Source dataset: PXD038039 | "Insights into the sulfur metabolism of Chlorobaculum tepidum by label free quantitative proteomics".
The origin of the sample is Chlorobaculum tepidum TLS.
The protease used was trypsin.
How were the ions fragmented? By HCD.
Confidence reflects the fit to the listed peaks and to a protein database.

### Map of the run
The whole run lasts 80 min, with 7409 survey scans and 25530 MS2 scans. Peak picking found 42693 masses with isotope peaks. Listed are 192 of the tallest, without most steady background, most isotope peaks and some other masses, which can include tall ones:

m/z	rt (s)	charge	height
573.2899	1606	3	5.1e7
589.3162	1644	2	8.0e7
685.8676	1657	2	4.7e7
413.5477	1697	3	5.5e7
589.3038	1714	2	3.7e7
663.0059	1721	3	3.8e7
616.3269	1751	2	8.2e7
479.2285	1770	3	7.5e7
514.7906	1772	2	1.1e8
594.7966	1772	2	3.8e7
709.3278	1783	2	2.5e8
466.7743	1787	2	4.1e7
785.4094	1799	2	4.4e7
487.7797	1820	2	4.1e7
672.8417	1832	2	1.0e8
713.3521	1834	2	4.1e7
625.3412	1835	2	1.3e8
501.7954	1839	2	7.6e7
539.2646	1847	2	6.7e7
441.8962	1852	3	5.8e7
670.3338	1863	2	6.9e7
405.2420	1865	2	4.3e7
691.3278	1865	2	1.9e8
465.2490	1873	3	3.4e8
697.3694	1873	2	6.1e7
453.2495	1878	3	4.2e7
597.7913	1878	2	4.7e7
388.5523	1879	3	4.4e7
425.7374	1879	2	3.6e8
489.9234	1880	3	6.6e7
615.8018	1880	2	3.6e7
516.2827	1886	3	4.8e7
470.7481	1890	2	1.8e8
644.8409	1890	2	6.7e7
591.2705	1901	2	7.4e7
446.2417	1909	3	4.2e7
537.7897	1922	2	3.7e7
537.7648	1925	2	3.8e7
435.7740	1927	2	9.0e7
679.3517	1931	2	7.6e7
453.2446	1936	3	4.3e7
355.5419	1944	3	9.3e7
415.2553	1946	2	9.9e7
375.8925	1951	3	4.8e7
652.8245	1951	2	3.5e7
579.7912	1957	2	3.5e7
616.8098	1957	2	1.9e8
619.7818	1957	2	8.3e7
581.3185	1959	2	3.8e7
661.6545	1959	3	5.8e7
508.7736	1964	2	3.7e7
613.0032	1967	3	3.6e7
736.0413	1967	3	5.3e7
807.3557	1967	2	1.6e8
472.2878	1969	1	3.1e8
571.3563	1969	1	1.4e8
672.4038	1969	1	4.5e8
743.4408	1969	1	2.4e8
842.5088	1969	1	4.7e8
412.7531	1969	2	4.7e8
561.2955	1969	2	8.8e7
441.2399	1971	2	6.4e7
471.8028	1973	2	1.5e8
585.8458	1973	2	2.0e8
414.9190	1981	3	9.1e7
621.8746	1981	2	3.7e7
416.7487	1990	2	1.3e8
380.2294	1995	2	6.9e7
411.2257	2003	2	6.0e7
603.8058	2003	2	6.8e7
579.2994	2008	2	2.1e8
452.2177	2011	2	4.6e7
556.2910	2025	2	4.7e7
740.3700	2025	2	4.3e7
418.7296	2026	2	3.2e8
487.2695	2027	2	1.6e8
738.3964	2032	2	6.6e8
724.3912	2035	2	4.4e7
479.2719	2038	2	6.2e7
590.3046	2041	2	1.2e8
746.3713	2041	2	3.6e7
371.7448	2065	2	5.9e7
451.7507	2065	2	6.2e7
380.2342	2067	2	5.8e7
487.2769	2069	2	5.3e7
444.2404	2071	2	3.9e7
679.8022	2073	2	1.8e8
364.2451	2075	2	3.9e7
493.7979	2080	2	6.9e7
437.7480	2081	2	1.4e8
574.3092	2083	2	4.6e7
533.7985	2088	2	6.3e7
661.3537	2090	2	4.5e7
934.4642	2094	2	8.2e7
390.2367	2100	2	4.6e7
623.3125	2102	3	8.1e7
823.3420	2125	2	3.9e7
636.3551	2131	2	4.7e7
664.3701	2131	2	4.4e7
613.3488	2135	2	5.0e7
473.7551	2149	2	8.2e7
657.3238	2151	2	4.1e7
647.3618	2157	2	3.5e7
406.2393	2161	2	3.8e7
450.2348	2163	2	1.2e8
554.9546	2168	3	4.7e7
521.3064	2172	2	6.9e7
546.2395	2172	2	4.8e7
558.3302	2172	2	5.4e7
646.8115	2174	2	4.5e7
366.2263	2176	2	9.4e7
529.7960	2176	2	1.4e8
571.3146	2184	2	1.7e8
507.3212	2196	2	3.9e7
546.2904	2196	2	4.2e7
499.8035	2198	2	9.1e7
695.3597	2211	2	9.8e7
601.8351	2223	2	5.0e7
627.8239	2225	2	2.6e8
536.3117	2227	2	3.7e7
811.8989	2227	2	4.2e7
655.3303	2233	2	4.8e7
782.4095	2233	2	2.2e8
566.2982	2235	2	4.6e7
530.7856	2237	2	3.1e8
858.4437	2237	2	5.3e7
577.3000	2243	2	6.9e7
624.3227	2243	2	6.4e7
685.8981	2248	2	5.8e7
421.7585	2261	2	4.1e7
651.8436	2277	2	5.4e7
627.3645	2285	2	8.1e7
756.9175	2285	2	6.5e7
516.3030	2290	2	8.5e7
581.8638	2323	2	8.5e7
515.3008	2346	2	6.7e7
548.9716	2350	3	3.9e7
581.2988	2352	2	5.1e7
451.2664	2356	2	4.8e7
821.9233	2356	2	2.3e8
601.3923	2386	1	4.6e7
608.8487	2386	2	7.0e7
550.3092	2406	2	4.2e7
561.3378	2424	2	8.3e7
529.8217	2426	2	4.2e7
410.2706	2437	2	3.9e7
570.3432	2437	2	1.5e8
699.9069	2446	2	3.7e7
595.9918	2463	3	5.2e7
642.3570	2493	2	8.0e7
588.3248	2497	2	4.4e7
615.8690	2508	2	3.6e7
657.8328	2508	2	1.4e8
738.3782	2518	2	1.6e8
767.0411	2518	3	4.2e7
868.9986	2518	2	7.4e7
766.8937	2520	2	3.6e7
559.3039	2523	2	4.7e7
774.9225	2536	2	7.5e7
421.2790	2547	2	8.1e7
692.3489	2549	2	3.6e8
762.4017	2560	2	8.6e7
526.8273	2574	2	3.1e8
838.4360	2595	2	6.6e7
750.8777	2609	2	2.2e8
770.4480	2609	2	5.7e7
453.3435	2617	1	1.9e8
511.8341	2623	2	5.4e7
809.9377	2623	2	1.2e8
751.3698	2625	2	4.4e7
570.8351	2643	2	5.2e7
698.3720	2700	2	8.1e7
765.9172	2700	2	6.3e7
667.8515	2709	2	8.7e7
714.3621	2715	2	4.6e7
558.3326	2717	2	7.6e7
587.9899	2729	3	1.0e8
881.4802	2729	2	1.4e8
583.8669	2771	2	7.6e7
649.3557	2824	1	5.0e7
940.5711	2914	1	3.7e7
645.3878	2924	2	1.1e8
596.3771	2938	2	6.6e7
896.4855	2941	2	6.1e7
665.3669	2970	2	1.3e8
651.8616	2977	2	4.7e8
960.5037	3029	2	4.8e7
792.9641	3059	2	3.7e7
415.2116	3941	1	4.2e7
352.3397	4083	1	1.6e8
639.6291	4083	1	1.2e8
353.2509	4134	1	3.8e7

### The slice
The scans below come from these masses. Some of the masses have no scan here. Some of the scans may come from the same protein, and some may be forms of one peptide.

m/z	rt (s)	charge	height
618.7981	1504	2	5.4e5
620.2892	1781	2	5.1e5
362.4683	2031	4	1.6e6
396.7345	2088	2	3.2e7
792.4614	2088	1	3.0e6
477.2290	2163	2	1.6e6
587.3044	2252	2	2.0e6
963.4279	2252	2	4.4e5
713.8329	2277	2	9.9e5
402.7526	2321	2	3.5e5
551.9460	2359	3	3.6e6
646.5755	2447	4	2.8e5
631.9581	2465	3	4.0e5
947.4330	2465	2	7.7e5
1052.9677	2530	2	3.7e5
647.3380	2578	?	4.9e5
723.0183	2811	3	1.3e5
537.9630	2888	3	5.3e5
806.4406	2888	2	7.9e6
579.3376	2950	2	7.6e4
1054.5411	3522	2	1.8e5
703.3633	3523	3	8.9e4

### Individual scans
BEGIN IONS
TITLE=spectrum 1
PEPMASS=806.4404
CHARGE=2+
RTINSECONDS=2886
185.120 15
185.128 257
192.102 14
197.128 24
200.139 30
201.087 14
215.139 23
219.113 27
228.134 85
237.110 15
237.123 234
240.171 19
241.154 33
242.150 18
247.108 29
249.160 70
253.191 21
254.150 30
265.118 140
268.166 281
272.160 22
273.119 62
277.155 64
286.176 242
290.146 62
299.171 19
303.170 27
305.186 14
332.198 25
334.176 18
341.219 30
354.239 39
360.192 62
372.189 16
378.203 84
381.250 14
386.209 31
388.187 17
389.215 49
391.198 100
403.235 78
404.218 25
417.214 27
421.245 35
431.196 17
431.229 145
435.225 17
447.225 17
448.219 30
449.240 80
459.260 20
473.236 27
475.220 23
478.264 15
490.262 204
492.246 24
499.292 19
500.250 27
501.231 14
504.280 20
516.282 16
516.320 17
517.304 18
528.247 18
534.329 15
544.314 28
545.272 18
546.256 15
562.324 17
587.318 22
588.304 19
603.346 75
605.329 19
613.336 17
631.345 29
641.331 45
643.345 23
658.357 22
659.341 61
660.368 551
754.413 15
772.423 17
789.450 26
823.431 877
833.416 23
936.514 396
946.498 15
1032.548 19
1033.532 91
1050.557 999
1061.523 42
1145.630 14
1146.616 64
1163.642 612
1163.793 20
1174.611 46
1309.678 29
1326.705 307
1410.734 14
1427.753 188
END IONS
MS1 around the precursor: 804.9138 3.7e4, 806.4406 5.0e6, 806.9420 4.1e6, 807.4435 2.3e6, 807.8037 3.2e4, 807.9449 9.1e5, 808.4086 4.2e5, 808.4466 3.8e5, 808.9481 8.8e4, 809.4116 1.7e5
Rank 1: ALTYLNLYGITVDR
Assignment confidence: 0.99
From: arsenite-transporting ATPase (CT0980, Q8KDR5)
Assignments:
* 290.146 = y2
* 389.215 = y3
* 490.262 = y4
* 603.346 = y5
* 660.368 = y6
* 823.431 = y7
* 936.514 = y8
* 1050.557 = y9
* 1163.642 = y10
* 1326.705 = y11
* 1427.753 = y12
* 185.128 = b2
* 286.176 = b3
* 449.240 = b4
* 562.324 = b5
* 789.450 = b7
* 273.119 = y2-17
* 372.189 = y3-17
* 473.236 = y4-17
* 643.345 = y6-17
* 1032.548 = y9-18
* 1033.532 = y9-17
* 1145.630 = y10-18
* 1146.616 = y10-17
* 1309.678 = y11-17
* 1410.734 = y12-17
* 268.166 = b3-18
* 431.229 = b4-18
* 544.314 = b5-18
* 658.357 = b6-18
* 659.341 = b6-17
* 772.423 = b7-17
* 421.245 = a4
* 534.329 = a5
* 197.128 = int. LT-18
* 200.139 = int. LN-28
* 215.139 = int. LT
* 228.134 = int. LN
* 237.123 = int. TY-28
* 247.108 = int. TY-18
* 249.160 = int. YL-28
* 254.150 = int. GIT-18
* 265.118 = int. TY
* 272.160 = int. GIT
* 277.155 = int. YL
* 334.176 = int. LYG
* 341.219 = int. LNL
* 360.192 = int. LTY-18
* 378.203 = int. LTY
* 391.198 = int. YLN
* 435.225 = int. YGIT
* 448.219 = int. NLYG
* 492.246 = int. TYLN
* 504.280 = int. YLNL

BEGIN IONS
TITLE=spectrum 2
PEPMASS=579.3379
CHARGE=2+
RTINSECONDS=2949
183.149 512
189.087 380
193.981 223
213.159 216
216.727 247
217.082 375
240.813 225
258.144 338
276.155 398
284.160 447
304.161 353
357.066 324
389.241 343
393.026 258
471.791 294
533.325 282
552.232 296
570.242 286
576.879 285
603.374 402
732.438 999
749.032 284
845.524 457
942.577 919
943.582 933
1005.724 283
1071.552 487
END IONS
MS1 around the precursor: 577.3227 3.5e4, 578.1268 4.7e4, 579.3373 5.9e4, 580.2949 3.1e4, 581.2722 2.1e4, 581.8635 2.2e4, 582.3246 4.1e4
Rank 1: NTPLSIFLPR
Assignment confidence: 0.90
From: Glycosyl transferase (CT0536, Q8KEZ6)
Assignments:
* 732.438 = y6
* 845.524 = y7
* 942.577 = y8
* 471.791 = y8(2+)
* 943.582 = y8 isotope

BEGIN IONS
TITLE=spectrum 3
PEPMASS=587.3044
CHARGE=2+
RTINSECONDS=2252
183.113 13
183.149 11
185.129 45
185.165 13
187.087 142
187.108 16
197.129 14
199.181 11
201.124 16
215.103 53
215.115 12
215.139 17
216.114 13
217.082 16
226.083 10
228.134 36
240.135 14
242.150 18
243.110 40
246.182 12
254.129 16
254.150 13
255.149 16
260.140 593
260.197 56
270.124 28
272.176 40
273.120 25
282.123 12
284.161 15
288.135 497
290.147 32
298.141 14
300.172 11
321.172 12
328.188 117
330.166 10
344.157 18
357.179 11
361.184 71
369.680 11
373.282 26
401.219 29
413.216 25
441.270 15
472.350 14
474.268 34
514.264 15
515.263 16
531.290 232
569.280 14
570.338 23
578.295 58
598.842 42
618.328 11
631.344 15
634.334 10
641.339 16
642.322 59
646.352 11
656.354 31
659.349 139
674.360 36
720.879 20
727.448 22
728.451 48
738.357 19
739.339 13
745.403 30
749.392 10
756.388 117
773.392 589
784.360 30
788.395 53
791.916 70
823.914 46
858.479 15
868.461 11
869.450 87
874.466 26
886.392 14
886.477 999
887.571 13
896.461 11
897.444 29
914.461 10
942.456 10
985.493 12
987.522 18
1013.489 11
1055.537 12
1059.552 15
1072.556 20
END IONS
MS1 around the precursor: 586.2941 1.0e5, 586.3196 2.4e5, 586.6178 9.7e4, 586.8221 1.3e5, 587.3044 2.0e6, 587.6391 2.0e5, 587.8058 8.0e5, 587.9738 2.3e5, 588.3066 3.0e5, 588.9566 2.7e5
Rank 1: TWLNQGLADR
Assignment confidence: 0.99
From: Methionine--tRNA ligase (metG, P59077)
Assignments:
* 290.147 = y2
* 361.184 = y3
* 474.268 = y4
* 531.290 = y5
* 659.349 = y6
* 773.392 = y7
* 886.477 = y8
* 1072.556 = y9
* 288.135 = b2
* 401.219 = b3
* 515.263 = b4
* 273.120 = y2-17
* 344.157 = y3-17
* 514.264 = y5-17
* 641.339 = y6-18
* 642.322 = y6-17
* 321.172 = y6-18(2+)
* 868.461 = y8-18
* 869.450 = y8-17
* 1055.537 = y9-17
* 270.124 = b2-18
* 260.140 = a2
* 578.295 = prec-18(2+)
* 185.129 = int. LA
* 215.115 = int. NQ-28
* 228.134 = int. LN
* 242.150 = int. GLA
* 243.110 = int. NQ
* 272.176 = int. WL-28
* 300.172 = int. WL
* 357.179 = int. GLAD
* 413.216 = int. LNQG

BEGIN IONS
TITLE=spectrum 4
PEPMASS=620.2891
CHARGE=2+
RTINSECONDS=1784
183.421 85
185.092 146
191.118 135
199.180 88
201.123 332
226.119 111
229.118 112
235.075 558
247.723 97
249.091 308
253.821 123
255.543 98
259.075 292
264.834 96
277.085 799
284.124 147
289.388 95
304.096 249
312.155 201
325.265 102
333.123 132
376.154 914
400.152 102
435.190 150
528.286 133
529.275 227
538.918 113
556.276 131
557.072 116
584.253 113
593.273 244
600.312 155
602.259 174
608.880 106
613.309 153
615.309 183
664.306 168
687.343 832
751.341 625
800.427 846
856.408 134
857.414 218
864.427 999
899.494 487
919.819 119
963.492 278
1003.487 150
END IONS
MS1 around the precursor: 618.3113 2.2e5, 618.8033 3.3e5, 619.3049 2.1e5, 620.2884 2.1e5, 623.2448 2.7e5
Rank 1: M(ox)EVLSAAEAM(ox)R
Assignment confidence: 0.99
From: Carotenoid phi-ring synthase (crtU, Q8KFK3)
Assignments:
* 593.273 = y5
* 664.306 = y6
* 751.341 = y7
* 864.427 = y8
* 963.492 = y9
* 277.085 = b2
* 376.154 = b3
* 529.275 = y5-64
* 600.312 = y6-64
* 687.343 = y7-64
* 800.427 = y8-64
* 899.494 = y9-64
* 259.075 = b2-18
* 312.155 = b3-64
* 249.091 = a2

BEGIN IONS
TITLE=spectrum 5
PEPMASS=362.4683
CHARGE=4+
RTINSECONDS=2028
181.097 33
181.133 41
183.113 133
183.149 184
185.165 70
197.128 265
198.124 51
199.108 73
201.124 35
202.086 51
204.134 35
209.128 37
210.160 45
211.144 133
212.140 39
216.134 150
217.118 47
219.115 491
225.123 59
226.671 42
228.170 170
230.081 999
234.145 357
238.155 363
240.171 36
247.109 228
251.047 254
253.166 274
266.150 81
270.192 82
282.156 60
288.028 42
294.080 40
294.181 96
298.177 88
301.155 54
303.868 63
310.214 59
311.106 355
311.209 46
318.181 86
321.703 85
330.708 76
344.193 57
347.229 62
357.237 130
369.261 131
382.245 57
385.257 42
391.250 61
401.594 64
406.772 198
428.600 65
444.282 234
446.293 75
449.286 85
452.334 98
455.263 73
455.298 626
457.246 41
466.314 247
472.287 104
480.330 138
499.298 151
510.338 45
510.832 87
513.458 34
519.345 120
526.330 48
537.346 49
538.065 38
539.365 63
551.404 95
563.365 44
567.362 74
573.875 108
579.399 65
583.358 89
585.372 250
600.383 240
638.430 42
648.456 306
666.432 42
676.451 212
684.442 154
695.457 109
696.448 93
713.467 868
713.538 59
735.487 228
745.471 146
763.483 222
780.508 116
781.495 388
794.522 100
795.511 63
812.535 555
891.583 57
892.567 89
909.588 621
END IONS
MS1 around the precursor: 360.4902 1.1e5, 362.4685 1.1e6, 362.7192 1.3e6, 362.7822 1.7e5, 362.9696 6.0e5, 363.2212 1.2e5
Rank 1: YM(ox)VKPVIRPLSK
Assignment confidence: 0.99
From: arsenite-transporting ATPase (CT0980, Q8KDR5)
Assignments:
* 234.145 = y2
* 347.229 = y3
* 444.282 = y4
* 600.383 = y5
* 713.467 = y6
* 357.237 = y6(2+)
* 812.535 = y7
* 406.772 = y7(2+)
* 909.588 = y8
* 455.298 = y8(2+)
* 303.868 = y8(3+)
* 519.345 = y9(2+)
* 428.600 = y11(3+)
* 321.703 = y11(4+)
* 311.106 = b2
* 216.134 = y2-18
* 217.118 = y2-17
* 583.358 = y5-17
* 695.457 = y6-18
* 696.448 = y6-17
* 794.522 = y7-18
* 795.511 = y7-17
* 891.583 = y8-18
* 892.567 = y8-17
* 446.293 = y8-18(2+)
* 510.338 = y9-18(2+)
* 510.832 = y9-17(2+)
* 247.109 = b2-64
* 298.177 = int. PLS
* 310.214 = int. PVI
* 369.261 = int. VIR
* 466.314 = int. PVIR
* 480.330 = int. IRPL
* 563.365 = int. PVIRP
* 676.451 = int. PVIRPL

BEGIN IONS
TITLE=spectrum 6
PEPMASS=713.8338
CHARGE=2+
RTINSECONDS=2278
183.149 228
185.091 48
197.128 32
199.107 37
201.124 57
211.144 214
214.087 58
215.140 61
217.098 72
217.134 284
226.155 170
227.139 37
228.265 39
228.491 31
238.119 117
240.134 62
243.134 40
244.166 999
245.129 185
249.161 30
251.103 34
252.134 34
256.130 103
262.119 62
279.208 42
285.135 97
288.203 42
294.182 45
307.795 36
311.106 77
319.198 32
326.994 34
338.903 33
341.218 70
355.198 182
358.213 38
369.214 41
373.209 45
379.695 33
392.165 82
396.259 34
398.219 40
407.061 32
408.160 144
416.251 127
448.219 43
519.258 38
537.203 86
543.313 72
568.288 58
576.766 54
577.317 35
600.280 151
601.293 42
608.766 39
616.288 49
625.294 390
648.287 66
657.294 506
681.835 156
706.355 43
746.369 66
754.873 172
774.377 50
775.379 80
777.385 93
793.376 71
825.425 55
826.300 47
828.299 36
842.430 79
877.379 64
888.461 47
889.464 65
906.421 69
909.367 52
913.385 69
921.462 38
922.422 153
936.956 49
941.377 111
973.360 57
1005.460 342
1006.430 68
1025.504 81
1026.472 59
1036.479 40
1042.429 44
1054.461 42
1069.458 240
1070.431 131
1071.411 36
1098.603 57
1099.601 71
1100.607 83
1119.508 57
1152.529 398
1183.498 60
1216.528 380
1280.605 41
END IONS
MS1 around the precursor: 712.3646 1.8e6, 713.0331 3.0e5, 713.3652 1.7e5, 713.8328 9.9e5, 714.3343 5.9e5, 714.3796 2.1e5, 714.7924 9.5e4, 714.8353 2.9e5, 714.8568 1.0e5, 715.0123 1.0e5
Rank 1: LPFM(ox)ESM(diox)GLEPK
Assignment confidence: 0.90
From: arsenite-transporting ATPase (CT0980, Q8KDR5)
Assignments:
* 244.166 = y2
* 373.209 = y3
* 543.313 = y5
* 793.376 = y7
* 922.422 = y8
* 1069.458 = y9
* 1216.528 = y10
* 608.766 = y10(2+)
* 657.294 = y11(2+)
* 211.144 = b2
* 358.213 = b3
* 941.377 = b8
* 1054.461 = b9
* 1183.498 = b10
* 226.155 = y2-18
* 227.139 = y2-17
* 355.198 = y3-18
* 1005.460 = y9-64
* 1152.529 = y10-64
* 576.766 = y10-64(2+)
* 625.294 = y11-64(2+)
* 648.287 = y11-18(2+)
* 877.379 = b8-64
* 1119.508 = b10-64
* 183.149 = a2
* 913.385 = a8
* 1026.472 = a9
* 681.835 = prec-64(2+)
* 392.165 = int. PFM(ox)

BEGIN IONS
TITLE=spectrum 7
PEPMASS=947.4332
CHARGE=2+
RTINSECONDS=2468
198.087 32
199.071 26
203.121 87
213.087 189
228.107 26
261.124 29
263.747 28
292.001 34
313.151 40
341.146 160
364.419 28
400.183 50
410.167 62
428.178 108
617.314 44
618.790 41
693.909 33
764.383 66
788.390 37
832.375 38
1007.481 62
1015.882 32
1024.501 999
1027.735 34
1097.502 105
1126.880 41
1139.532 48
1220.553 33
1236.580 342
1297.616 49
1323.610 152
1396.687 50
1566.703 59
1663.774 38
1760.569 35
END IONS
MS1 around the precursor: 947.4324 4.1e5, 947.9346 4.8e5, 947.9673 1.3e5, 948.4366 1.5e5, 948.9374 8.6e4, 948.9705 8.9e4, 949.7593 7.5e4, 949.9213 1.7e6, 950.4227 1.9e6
Rank 1: VMPDQSPDPYFQQWR
Assignment confidence: 0.99
From: arsenite-transporting ATPase (CT0980, Q8KDR5)
Assignments:
* 617.314 = y4
* 764.383 = y5
* 1024.501 = y7
* 1139.532 = y8
* 1236.580 = y9
* 618.790 = y9(2+)
* 1323.610 = y10
* 1566.703 = y12
* 1663.774 = y13
* 832.375 = y13(2+)
* 1007.481 = y7-17
* 203.121 = a2
* 213.087 = int. PD
* 261.124 = int. PY
* 313.151 = int. QSP
* 341.146 = int. PDQ
* 428.178 = int. PDQS

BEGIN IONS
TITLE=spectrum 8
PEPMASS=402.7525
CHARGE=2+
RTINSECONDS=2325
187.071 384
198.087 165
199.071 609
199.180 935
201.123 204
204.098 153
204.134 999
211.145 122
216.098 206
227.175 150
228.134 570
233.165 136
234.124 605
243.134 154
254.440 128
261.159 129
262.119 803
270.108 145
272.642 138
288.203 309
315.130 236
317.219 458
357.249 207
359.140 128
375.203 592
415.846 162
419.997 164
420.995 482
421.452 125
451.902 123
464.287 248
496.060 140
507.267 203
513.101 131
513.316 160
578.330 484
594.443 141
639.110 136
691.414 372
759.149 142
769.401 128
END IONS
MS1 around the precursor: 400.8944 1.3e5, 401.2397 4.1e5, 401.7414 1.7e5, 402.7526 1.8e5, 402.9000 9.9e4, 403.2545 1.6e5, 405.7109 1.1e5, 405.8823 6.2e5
Rank 1: IINFIGK
Assignment confidence: 0.99
From: Methionine--tRNA ligase (metG, P59077)
Assignments:
* 204.134 = y2
* 317.219 = y3
* 464.287 = y4
* 578.330 = y5
* 691.414 = y6
* 227.175 = b2
* 199.180 = a2
* 375.203 = int. INF

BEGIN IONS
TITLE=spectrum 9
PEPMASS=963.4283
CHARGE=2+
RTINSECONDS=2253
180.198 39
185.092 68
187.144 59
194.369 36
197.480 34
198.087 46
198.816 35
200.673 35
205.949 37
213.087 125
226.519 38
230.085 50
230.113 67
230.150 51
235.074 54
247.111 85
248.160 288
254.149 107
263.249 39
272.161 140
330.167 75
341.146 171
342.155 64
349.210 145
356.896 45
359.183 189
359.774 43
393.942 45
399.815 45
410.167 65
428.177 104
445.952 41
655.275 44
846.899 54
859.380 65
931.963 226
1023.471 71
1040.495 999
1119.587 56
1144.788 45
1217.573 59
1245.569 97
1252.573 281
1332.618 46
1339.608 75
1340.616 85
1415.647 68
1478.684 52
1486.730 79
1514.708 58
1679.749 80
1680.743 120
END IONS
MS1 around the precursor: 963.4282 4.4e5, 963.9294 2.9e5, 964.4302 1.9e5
Rank 1: VM(ox)PDQSPDPYFQQW(ox)R
Assignment confidence: 0.30
Lower-ranked matches: VM(ox)PDQSPDP(ox)YFQQWR, probability 0.05; something unlisted, probability 0.65
The doubt is over which residue is modified.
From: arsenite-transporting ATPase (CT0980, Q8KDR5), if the peptide is right
Assignments, taking the likeliest candidate:
* 1040.495 = y7
* 1252.573 = y9
* 1339.608 = y10
* 1679.749 = y13
* 247.111 = b2
* 359.183 = y2-18
* 1023.471 = y7-17
* 341.146 = int. PDQ
* 428.177 = int. PDQS
* 1340.616 = y10 isotope
* 1680.743 = y13 isotope

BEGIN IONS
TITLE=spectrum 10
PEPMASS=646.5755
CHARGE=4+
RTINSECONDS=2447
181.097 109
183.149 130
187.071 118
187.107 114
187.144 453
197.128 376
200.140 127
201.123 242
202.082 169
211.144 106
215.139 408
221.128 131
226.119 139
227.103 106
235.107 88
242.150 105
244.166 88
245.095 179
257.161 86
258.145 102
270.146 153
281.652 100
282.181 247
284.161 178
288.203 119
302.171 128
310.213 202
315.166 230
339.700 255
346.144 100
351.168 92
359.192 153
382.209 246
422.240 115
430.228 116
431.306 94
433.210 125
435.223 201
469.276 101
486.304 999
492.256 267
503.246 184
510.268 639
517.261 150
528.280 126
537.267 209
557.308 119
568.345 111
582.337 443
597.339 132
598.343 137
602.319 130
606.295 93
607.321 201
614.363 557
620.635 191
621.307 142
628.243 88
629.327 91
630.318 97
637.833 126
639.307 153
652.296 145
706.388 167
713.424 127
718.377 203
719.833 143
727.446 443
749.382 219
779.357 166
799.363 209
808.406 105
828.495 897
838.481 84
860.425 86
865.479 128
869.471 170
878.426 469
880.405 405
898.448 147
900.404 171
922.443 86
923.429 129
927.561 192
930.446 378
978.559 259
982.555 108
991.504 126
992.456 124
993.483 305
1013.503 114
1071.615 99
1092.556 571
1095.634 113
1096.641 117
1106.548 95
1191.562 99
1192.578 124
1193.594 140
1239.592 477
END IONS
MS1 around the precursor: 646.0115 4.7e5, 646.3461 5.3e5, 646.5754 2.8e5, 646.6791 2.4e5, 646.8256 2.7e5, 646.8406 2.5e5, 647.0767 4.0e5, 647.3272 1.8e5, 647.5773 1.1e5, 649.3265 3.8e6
Rank 1: EAAKQPVPM(ox)TFKPEITFDDFQK
Assignment confidence: 0.99
From: Methionine--tRNA ligase (metG, P59077)
Assignments:
* 422.240 = y3
* 537.267 = y4
* 652.296 = y5
* 799.363 = y6
* 900.404 = y7
* 1013.503 = y8
* 1239.592 = y10
* 808.406 = y13(2+)
* 930.446 = y15(2+)
* 620.635 = y15(3+)
* 528.280 = b5
* 257.161 = y2-18
* 258.145 = y2-17
* 898.448 = y15-64(2+)
* 382.209 = b4-18
* 510.268 = b5-18
* 607.321 = b6-18
* 706.388 = b7-18
* 346.144 = int. PM(ox)T
* 621.307 = int. PM(ox)TFK

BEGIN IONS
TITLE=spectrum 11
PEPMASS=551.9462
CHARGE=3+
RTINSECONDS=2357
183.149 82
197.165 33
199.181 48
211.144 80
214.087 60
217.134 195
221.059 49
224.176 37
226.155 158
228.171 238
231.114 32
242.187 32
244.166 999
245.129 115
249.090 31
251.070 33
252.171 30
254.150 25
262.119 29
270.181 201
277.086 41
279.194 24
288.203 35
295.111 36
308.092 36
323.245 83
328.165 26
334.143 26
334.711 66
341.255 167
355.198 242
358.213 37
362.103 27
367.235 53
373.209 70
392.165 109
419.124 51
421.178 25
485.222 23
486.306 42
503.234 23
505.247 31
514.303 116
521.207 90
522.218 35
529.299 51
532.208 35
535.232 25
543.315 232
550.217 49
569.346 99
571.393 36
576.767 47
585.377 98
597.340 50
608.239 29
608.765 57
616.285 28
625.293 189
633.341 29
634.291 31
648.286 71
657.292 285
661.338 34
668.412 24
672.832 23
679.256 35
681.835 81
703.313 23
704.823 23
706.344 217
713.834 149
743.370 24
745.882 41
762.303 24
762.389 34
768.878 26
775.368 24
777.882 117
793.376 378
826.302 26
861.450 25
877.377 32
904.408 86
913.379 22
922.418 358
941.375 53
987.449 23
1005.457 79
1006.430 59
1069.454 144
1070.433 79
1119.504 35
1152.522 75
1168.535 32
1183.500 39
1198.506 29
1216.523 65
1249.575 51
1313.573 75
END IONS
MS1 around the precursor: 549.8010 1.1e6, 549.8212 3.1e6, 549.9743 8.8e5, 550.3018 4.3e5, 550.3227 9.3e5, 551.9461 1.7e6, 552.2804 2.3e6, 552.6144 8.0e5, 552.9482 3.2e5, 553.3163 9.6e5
Relative to scan 6, this peptide measures about 227.16 Da heavier. Recurring here: that scan's y3, y5, y7, y8, y9, y10, y10(2+) and y11(2+). Shifted by that mass: that scan's b3 to 585.377 (b5 here), b8 to 1168.535 (b10 here).
Rank 1: VKLPFM(ox)ESM(diox)GLEPK
Assignment confidence: 0.90
From: arsenite-transporting ATPase (CT0980, Q8KDR5)
Assignments:
* 244.166 = y2
* 373.209 = y3
* 543.315 = y5
* 706.344 = y6
* 793.376 = y7
* 922.418 = y8
* 1069.454 = y9
* 535.232 = y9(2+)
* 1216.523 = y10
* 608.765 = y10(2+)
* 1313.573 = y11
* 657.292 = y11(2+)
* 713.834 = y12(2+)
* 777.882 = y13(2+)
* 228.171 = b2
* 341.255 = b3
* 585.377 = b5
* 861.450 = b7
* 1168.535 = b10
* 226.155 = y2-18
* 355.198 = y3-18
* 775.368 = y7-18
* 904.408 = y8-18
* 1005.457 = y9-64
* 503.234 = y9-64(2+)
* 1152.522 = y10-64
* 1198.506 = y10-18
* 576.767 = y10-64(2+)
* 1249.575 = y11-64
* 625.293 = y11-64(2+)
* 648.286 = y11-18(2+)
* 681.835 = y12-64(2+)
* 704.823 = y12-18(2+)
* 745.882 = y13-64(2+)
* 768.878 = y13-18(2+)
* 211.144 = b2-17
* 323.245 = b3-18
* 668.412 = b6-64
* 217.134 = int. PF-28
* 221.059 = int. M(diox)G
* 242.187 = int. KL
* 245.129 = int. PF
* 249.090 = int. M(ox)E-28
* 251.070 = int. SM(diox)
* 277.086 = int. M(ox)E
* 295.111 = int. FM(ox)
* 308.092 = int. SM(diox)G
* 334.143 = int. M(diox)GL
* 358.213 = int. LPF
* 392.165 = int. PFM(ox)
* 421.178 = int. SM(diox)GL
* 486.306 = int. KLPF
* 505.247 = int. LPFM(ox)
* 521.207 = int. PFM(ox)E
* 608.239 = int. PFM(ox)ES

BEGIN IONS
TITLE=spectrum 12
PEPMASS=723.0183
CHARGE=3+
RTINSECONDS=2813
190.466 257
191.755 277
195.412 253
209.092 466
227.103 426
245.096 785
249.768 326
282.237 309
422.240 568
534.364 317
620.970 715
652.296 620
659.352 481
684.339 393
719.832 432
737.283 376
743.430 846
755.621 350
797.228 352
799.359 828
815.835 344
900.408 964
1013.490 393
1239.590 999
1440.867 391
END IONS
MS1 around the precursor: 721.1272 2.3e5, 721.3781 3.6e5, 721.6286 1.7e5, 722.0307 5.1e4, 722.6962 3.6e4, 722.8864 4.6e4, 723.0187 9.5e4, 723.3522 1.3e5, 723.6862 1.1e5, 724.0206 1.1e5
Against scan 10, this peptide measures about 416.24 Da lighter. Shared peaks include that scan's y3, y5, y6, y7, y8 and y10.
Rank 1: (pyro)-QPVPM(ox)TFKPEITFDDFQK
Assignment confidence: 0.90
From: Methionine--tRNA ligase (metG, P59077)
Assignments:
* 422.240 = y3
* 652.296 = y5
* 799.359 = y6
* 900.408 = y7
* 1013.490 = y8
* 1239.590 = y10
* 684.339 = y11(2+)
* 209.092 = b2
* 227.103 = int. PE
* 245.096 = int. PM(ox)

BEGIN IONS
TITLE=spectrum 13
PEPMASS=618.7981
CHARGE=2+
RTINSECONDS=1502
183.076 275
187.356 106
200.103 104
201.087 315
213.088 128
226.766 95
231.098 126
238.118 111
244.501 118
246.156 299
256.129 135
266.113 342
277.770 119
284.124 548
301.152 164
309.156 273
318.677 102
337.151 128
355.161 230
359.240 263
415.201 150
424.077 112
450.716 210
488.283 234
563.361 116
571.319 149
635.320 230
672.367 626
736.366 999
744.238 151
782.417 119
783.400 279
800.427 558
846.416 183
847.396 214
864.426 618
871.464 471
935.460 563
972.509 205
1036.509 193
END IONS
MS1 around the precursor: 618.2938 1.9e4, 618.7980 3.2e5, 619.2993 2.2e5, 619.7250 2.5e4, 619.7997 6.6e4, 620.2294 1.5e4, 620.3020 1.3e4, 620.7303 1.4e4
Rank 1: EATAQTM(ox)EIAR
Assignment confidence: 0.99
From: Methionine--tRNA ligase (metG, P59077)
Assignments:
* 246.156 = y2
* 359.240 = y3
* 488.283 = y4
* 635.320 = y5
* 736.366 = y6
* 864.426 = y7
* 935.460 = y8
* 1036.509 = y9
* 201.087 = b2
* 571.319 = y5-64
* 309.156 = y5-18(2+)
* 672.367 = y6-64
* 800.427 = y7-64
* 846.416 = y7-18
* 847.396 = y7-17
* 871.464 = y8-64
* 972.509 = y9-64
* 183.076 = b2-18
* 284.124 = b3-18
* 355.161 = b4-18
* 200.103 = int. AQ
* 301.152 = int. TAQ

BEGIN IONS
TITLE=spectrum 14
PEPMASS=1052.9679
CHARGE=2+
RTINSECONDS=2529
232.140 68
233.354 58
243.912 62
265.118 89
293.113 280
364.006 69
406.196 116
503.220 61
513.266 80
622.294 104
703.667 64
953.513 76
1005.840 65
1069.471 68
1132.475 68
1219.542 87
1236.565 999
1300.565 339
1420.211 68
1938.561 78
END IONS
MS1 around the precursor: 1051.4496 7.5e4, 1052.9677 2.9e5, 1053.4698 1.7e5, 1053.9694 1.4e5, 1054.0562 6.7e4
Rank 1: YELADNVPASEFM(ox)NFEGR
Assignment confidence: 0.90
From: Methionine--tRNA ligase (metG, P59077)
Assignments:
* 232.140 = y2
* 622.294 = y5
* 1132.475 = y9
* 1300.565 = y11
* 293.113 = b2
* 406.196 = b3
* 1236.565 = y11-64
* 265.118 = a2

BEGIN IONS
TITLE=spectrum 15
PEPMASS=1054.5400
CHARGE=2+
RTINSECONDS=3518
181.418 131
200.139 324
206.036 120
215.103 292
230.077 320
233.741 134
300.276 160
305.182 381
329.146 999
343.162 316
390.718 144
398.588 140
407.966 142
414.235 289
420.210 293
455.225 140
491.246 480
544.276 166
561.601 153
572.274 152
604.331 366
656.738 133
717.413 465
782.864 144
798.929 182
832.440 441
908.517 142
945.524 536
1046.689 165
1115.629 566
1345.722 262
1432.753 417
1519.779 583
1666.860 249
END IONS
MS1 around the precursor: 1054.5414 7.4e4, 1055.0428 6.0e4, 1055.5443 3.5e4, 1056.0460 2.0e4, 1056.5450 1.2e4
Rank 1: VDNLFSSTEGIIDLLADGTK
Assignment confidence: 0.99
From: arsenite-transporting ATPase (CT0980, Q8KDR5)
Assignments:
* 305.182 = y3
* 420.210 = y4
* 491.246 = y5
* 604.331 = y6
* 717.413 = y7
* 832.440 = y8
* 945.524 = y9
* 1115.629 = y11
* 1345.722 = y13
* 1432.753 = y14
* 1519.779 = y15
* 1666.860 = y16
* 215.103 = b2
* 329.146 = b3
* 572.274 = b5-17
* 230.077 = int. DN
* 343.162 = int. DNL

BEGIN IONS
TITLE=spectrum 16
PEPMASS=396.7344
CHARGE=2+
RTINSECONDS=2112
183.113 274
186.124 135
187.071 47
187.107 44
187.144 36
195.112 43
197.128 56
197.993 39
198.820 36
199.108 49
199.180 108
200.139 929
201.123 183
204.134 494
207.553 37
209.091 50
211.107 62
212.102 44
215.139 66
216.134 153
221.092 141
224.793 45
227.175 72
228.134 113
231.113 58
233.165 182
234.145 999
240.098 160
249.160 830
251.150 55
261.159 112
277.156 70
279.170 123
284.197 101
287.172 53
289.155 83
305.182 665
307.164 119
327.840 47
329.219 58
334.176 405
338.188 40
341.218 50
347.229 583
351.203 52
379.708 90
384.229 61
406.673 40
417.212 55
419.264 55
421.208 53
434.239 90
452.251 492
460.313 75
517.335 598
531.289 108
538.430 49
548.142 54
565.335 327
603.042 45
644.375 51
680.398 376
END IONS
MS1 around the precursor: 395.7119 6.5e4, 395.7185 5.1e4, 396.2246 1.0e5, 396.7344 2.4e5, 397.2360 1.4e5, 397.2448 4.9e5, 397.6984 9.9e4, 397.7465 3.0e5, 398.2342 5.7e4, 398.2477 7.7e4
Rank 1: NIIFTGK
Assignment confidence: 0.90
From: arsenite-transporting ATPase (CT0980, Q8KDR5)
Assignments:
* 204.134 = y2
* 305.182 = y3
* 452.251 = y4
* 565.335 = y5
* 228.134 = b2
* 341.218 = b3
* 186.124 = y2-18
* 187.107 = y2-17
* 287.172 = y3-18
* 434.239 = y4-18
* 211.107 = b2-17
* 200.139 = a2
Probably mixed in: LYGIISK (2+), giving y2 234.145, b2 277.156, b3 334.176, y3 347.229, y4 460.313, y5 517.335, y6 680.398

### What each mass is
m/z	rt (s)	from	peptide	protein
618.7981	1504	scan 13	EATAQTM(ox)EIAR	metG
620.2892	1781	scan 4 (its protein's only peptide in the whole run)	M(ox)EVLSAAEAM(ox)R	crtU (rests on one peptide)
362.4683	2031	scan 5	YM(ox)VKPVIRPLSK	arsenite-transporting ATPase (Q8KDR5)
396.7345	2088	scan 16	NIIFTGK	arsenite-transporting ATPase (Q8KDR5)
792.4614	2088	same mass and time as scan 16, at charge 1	NIIFTGK	arsenite-transporting ATPase (Q8KDR5)
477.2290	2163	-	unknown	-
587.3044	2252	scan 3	TWLNQGLADR	metG
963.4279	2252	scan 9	VM(ox)PDQSPDPYFQQW(ox)R (only a guess)	arsenite-transporting ATPase (Q8KDR5), if the peptide is right
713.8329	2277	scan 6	LPFM(ox)ESM(diox)GLEPK	arsenite-transporting ATPase (Q8KDR5)
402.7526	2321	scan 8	IINFIGK	metG
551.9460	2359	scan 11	VKLPFM(ox)ESM(diox)GLEPK	arsenite-transporting ATPase (Q8KDR5)
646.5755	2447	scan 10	EAAKQPVPM(ox)TFKPEITFDDFQK	metG
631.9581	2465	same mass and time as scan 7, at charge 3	VMPDQSPDPYFQQWR	arsenite-transporting ATPase (Q8KDR5)
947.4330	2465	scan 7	VMPDQSPDPYFQQWR	arsenite-transporting ATPase (Q8KDR5)
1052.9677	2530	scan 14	YELADNVPASEFM(ox)NFEGR	metG
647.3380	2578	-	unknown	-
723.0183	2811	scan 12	(pyro)-QPVPM(ox)TFKPEITFDDFQK	metG
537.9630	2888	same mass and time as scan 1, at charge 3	ALTYLNLYGITVDR	arsenite-transporting ATPase (Q8KDR5)
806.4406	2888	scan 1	ALTYLNLYGITVDR	arsenite-transporting ATPase (Q8KDR5)
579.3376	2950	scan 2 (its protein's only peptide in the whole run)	NTPLSIFLPR	Glycosyl transferase (Q8KEZ6) (rests on one peptide)
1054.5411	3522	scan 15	VDNLFSSTEGIIDLLADGTK	arsenite-transporting ATPase (Q8KDR5)
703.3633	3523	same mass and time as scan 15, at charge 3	VDNLFSSTEGIIDLLADGTK	arsenite-transporting ATPase (Q8KDR5)

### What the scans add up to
- Scans 1, 5, 6, 7, 11, 15 and 16: 7 peptides of arsenite-transporting ATPase (CT0980, Q8KDR5). These scans cover residues 3-9, 162-173, 191-210, 230-243, 249-263 and 335-348 of its 395 residues. Scan 9 may belong here too.
- Scans 3, 8, 10, 12, 13 and 14: 6 peptides of Methionine--tRNA ligase (metG, P59077). These scans cover residues 224-233, 295-301, 327-344, 454-464 and 584-605 of its 703 residues.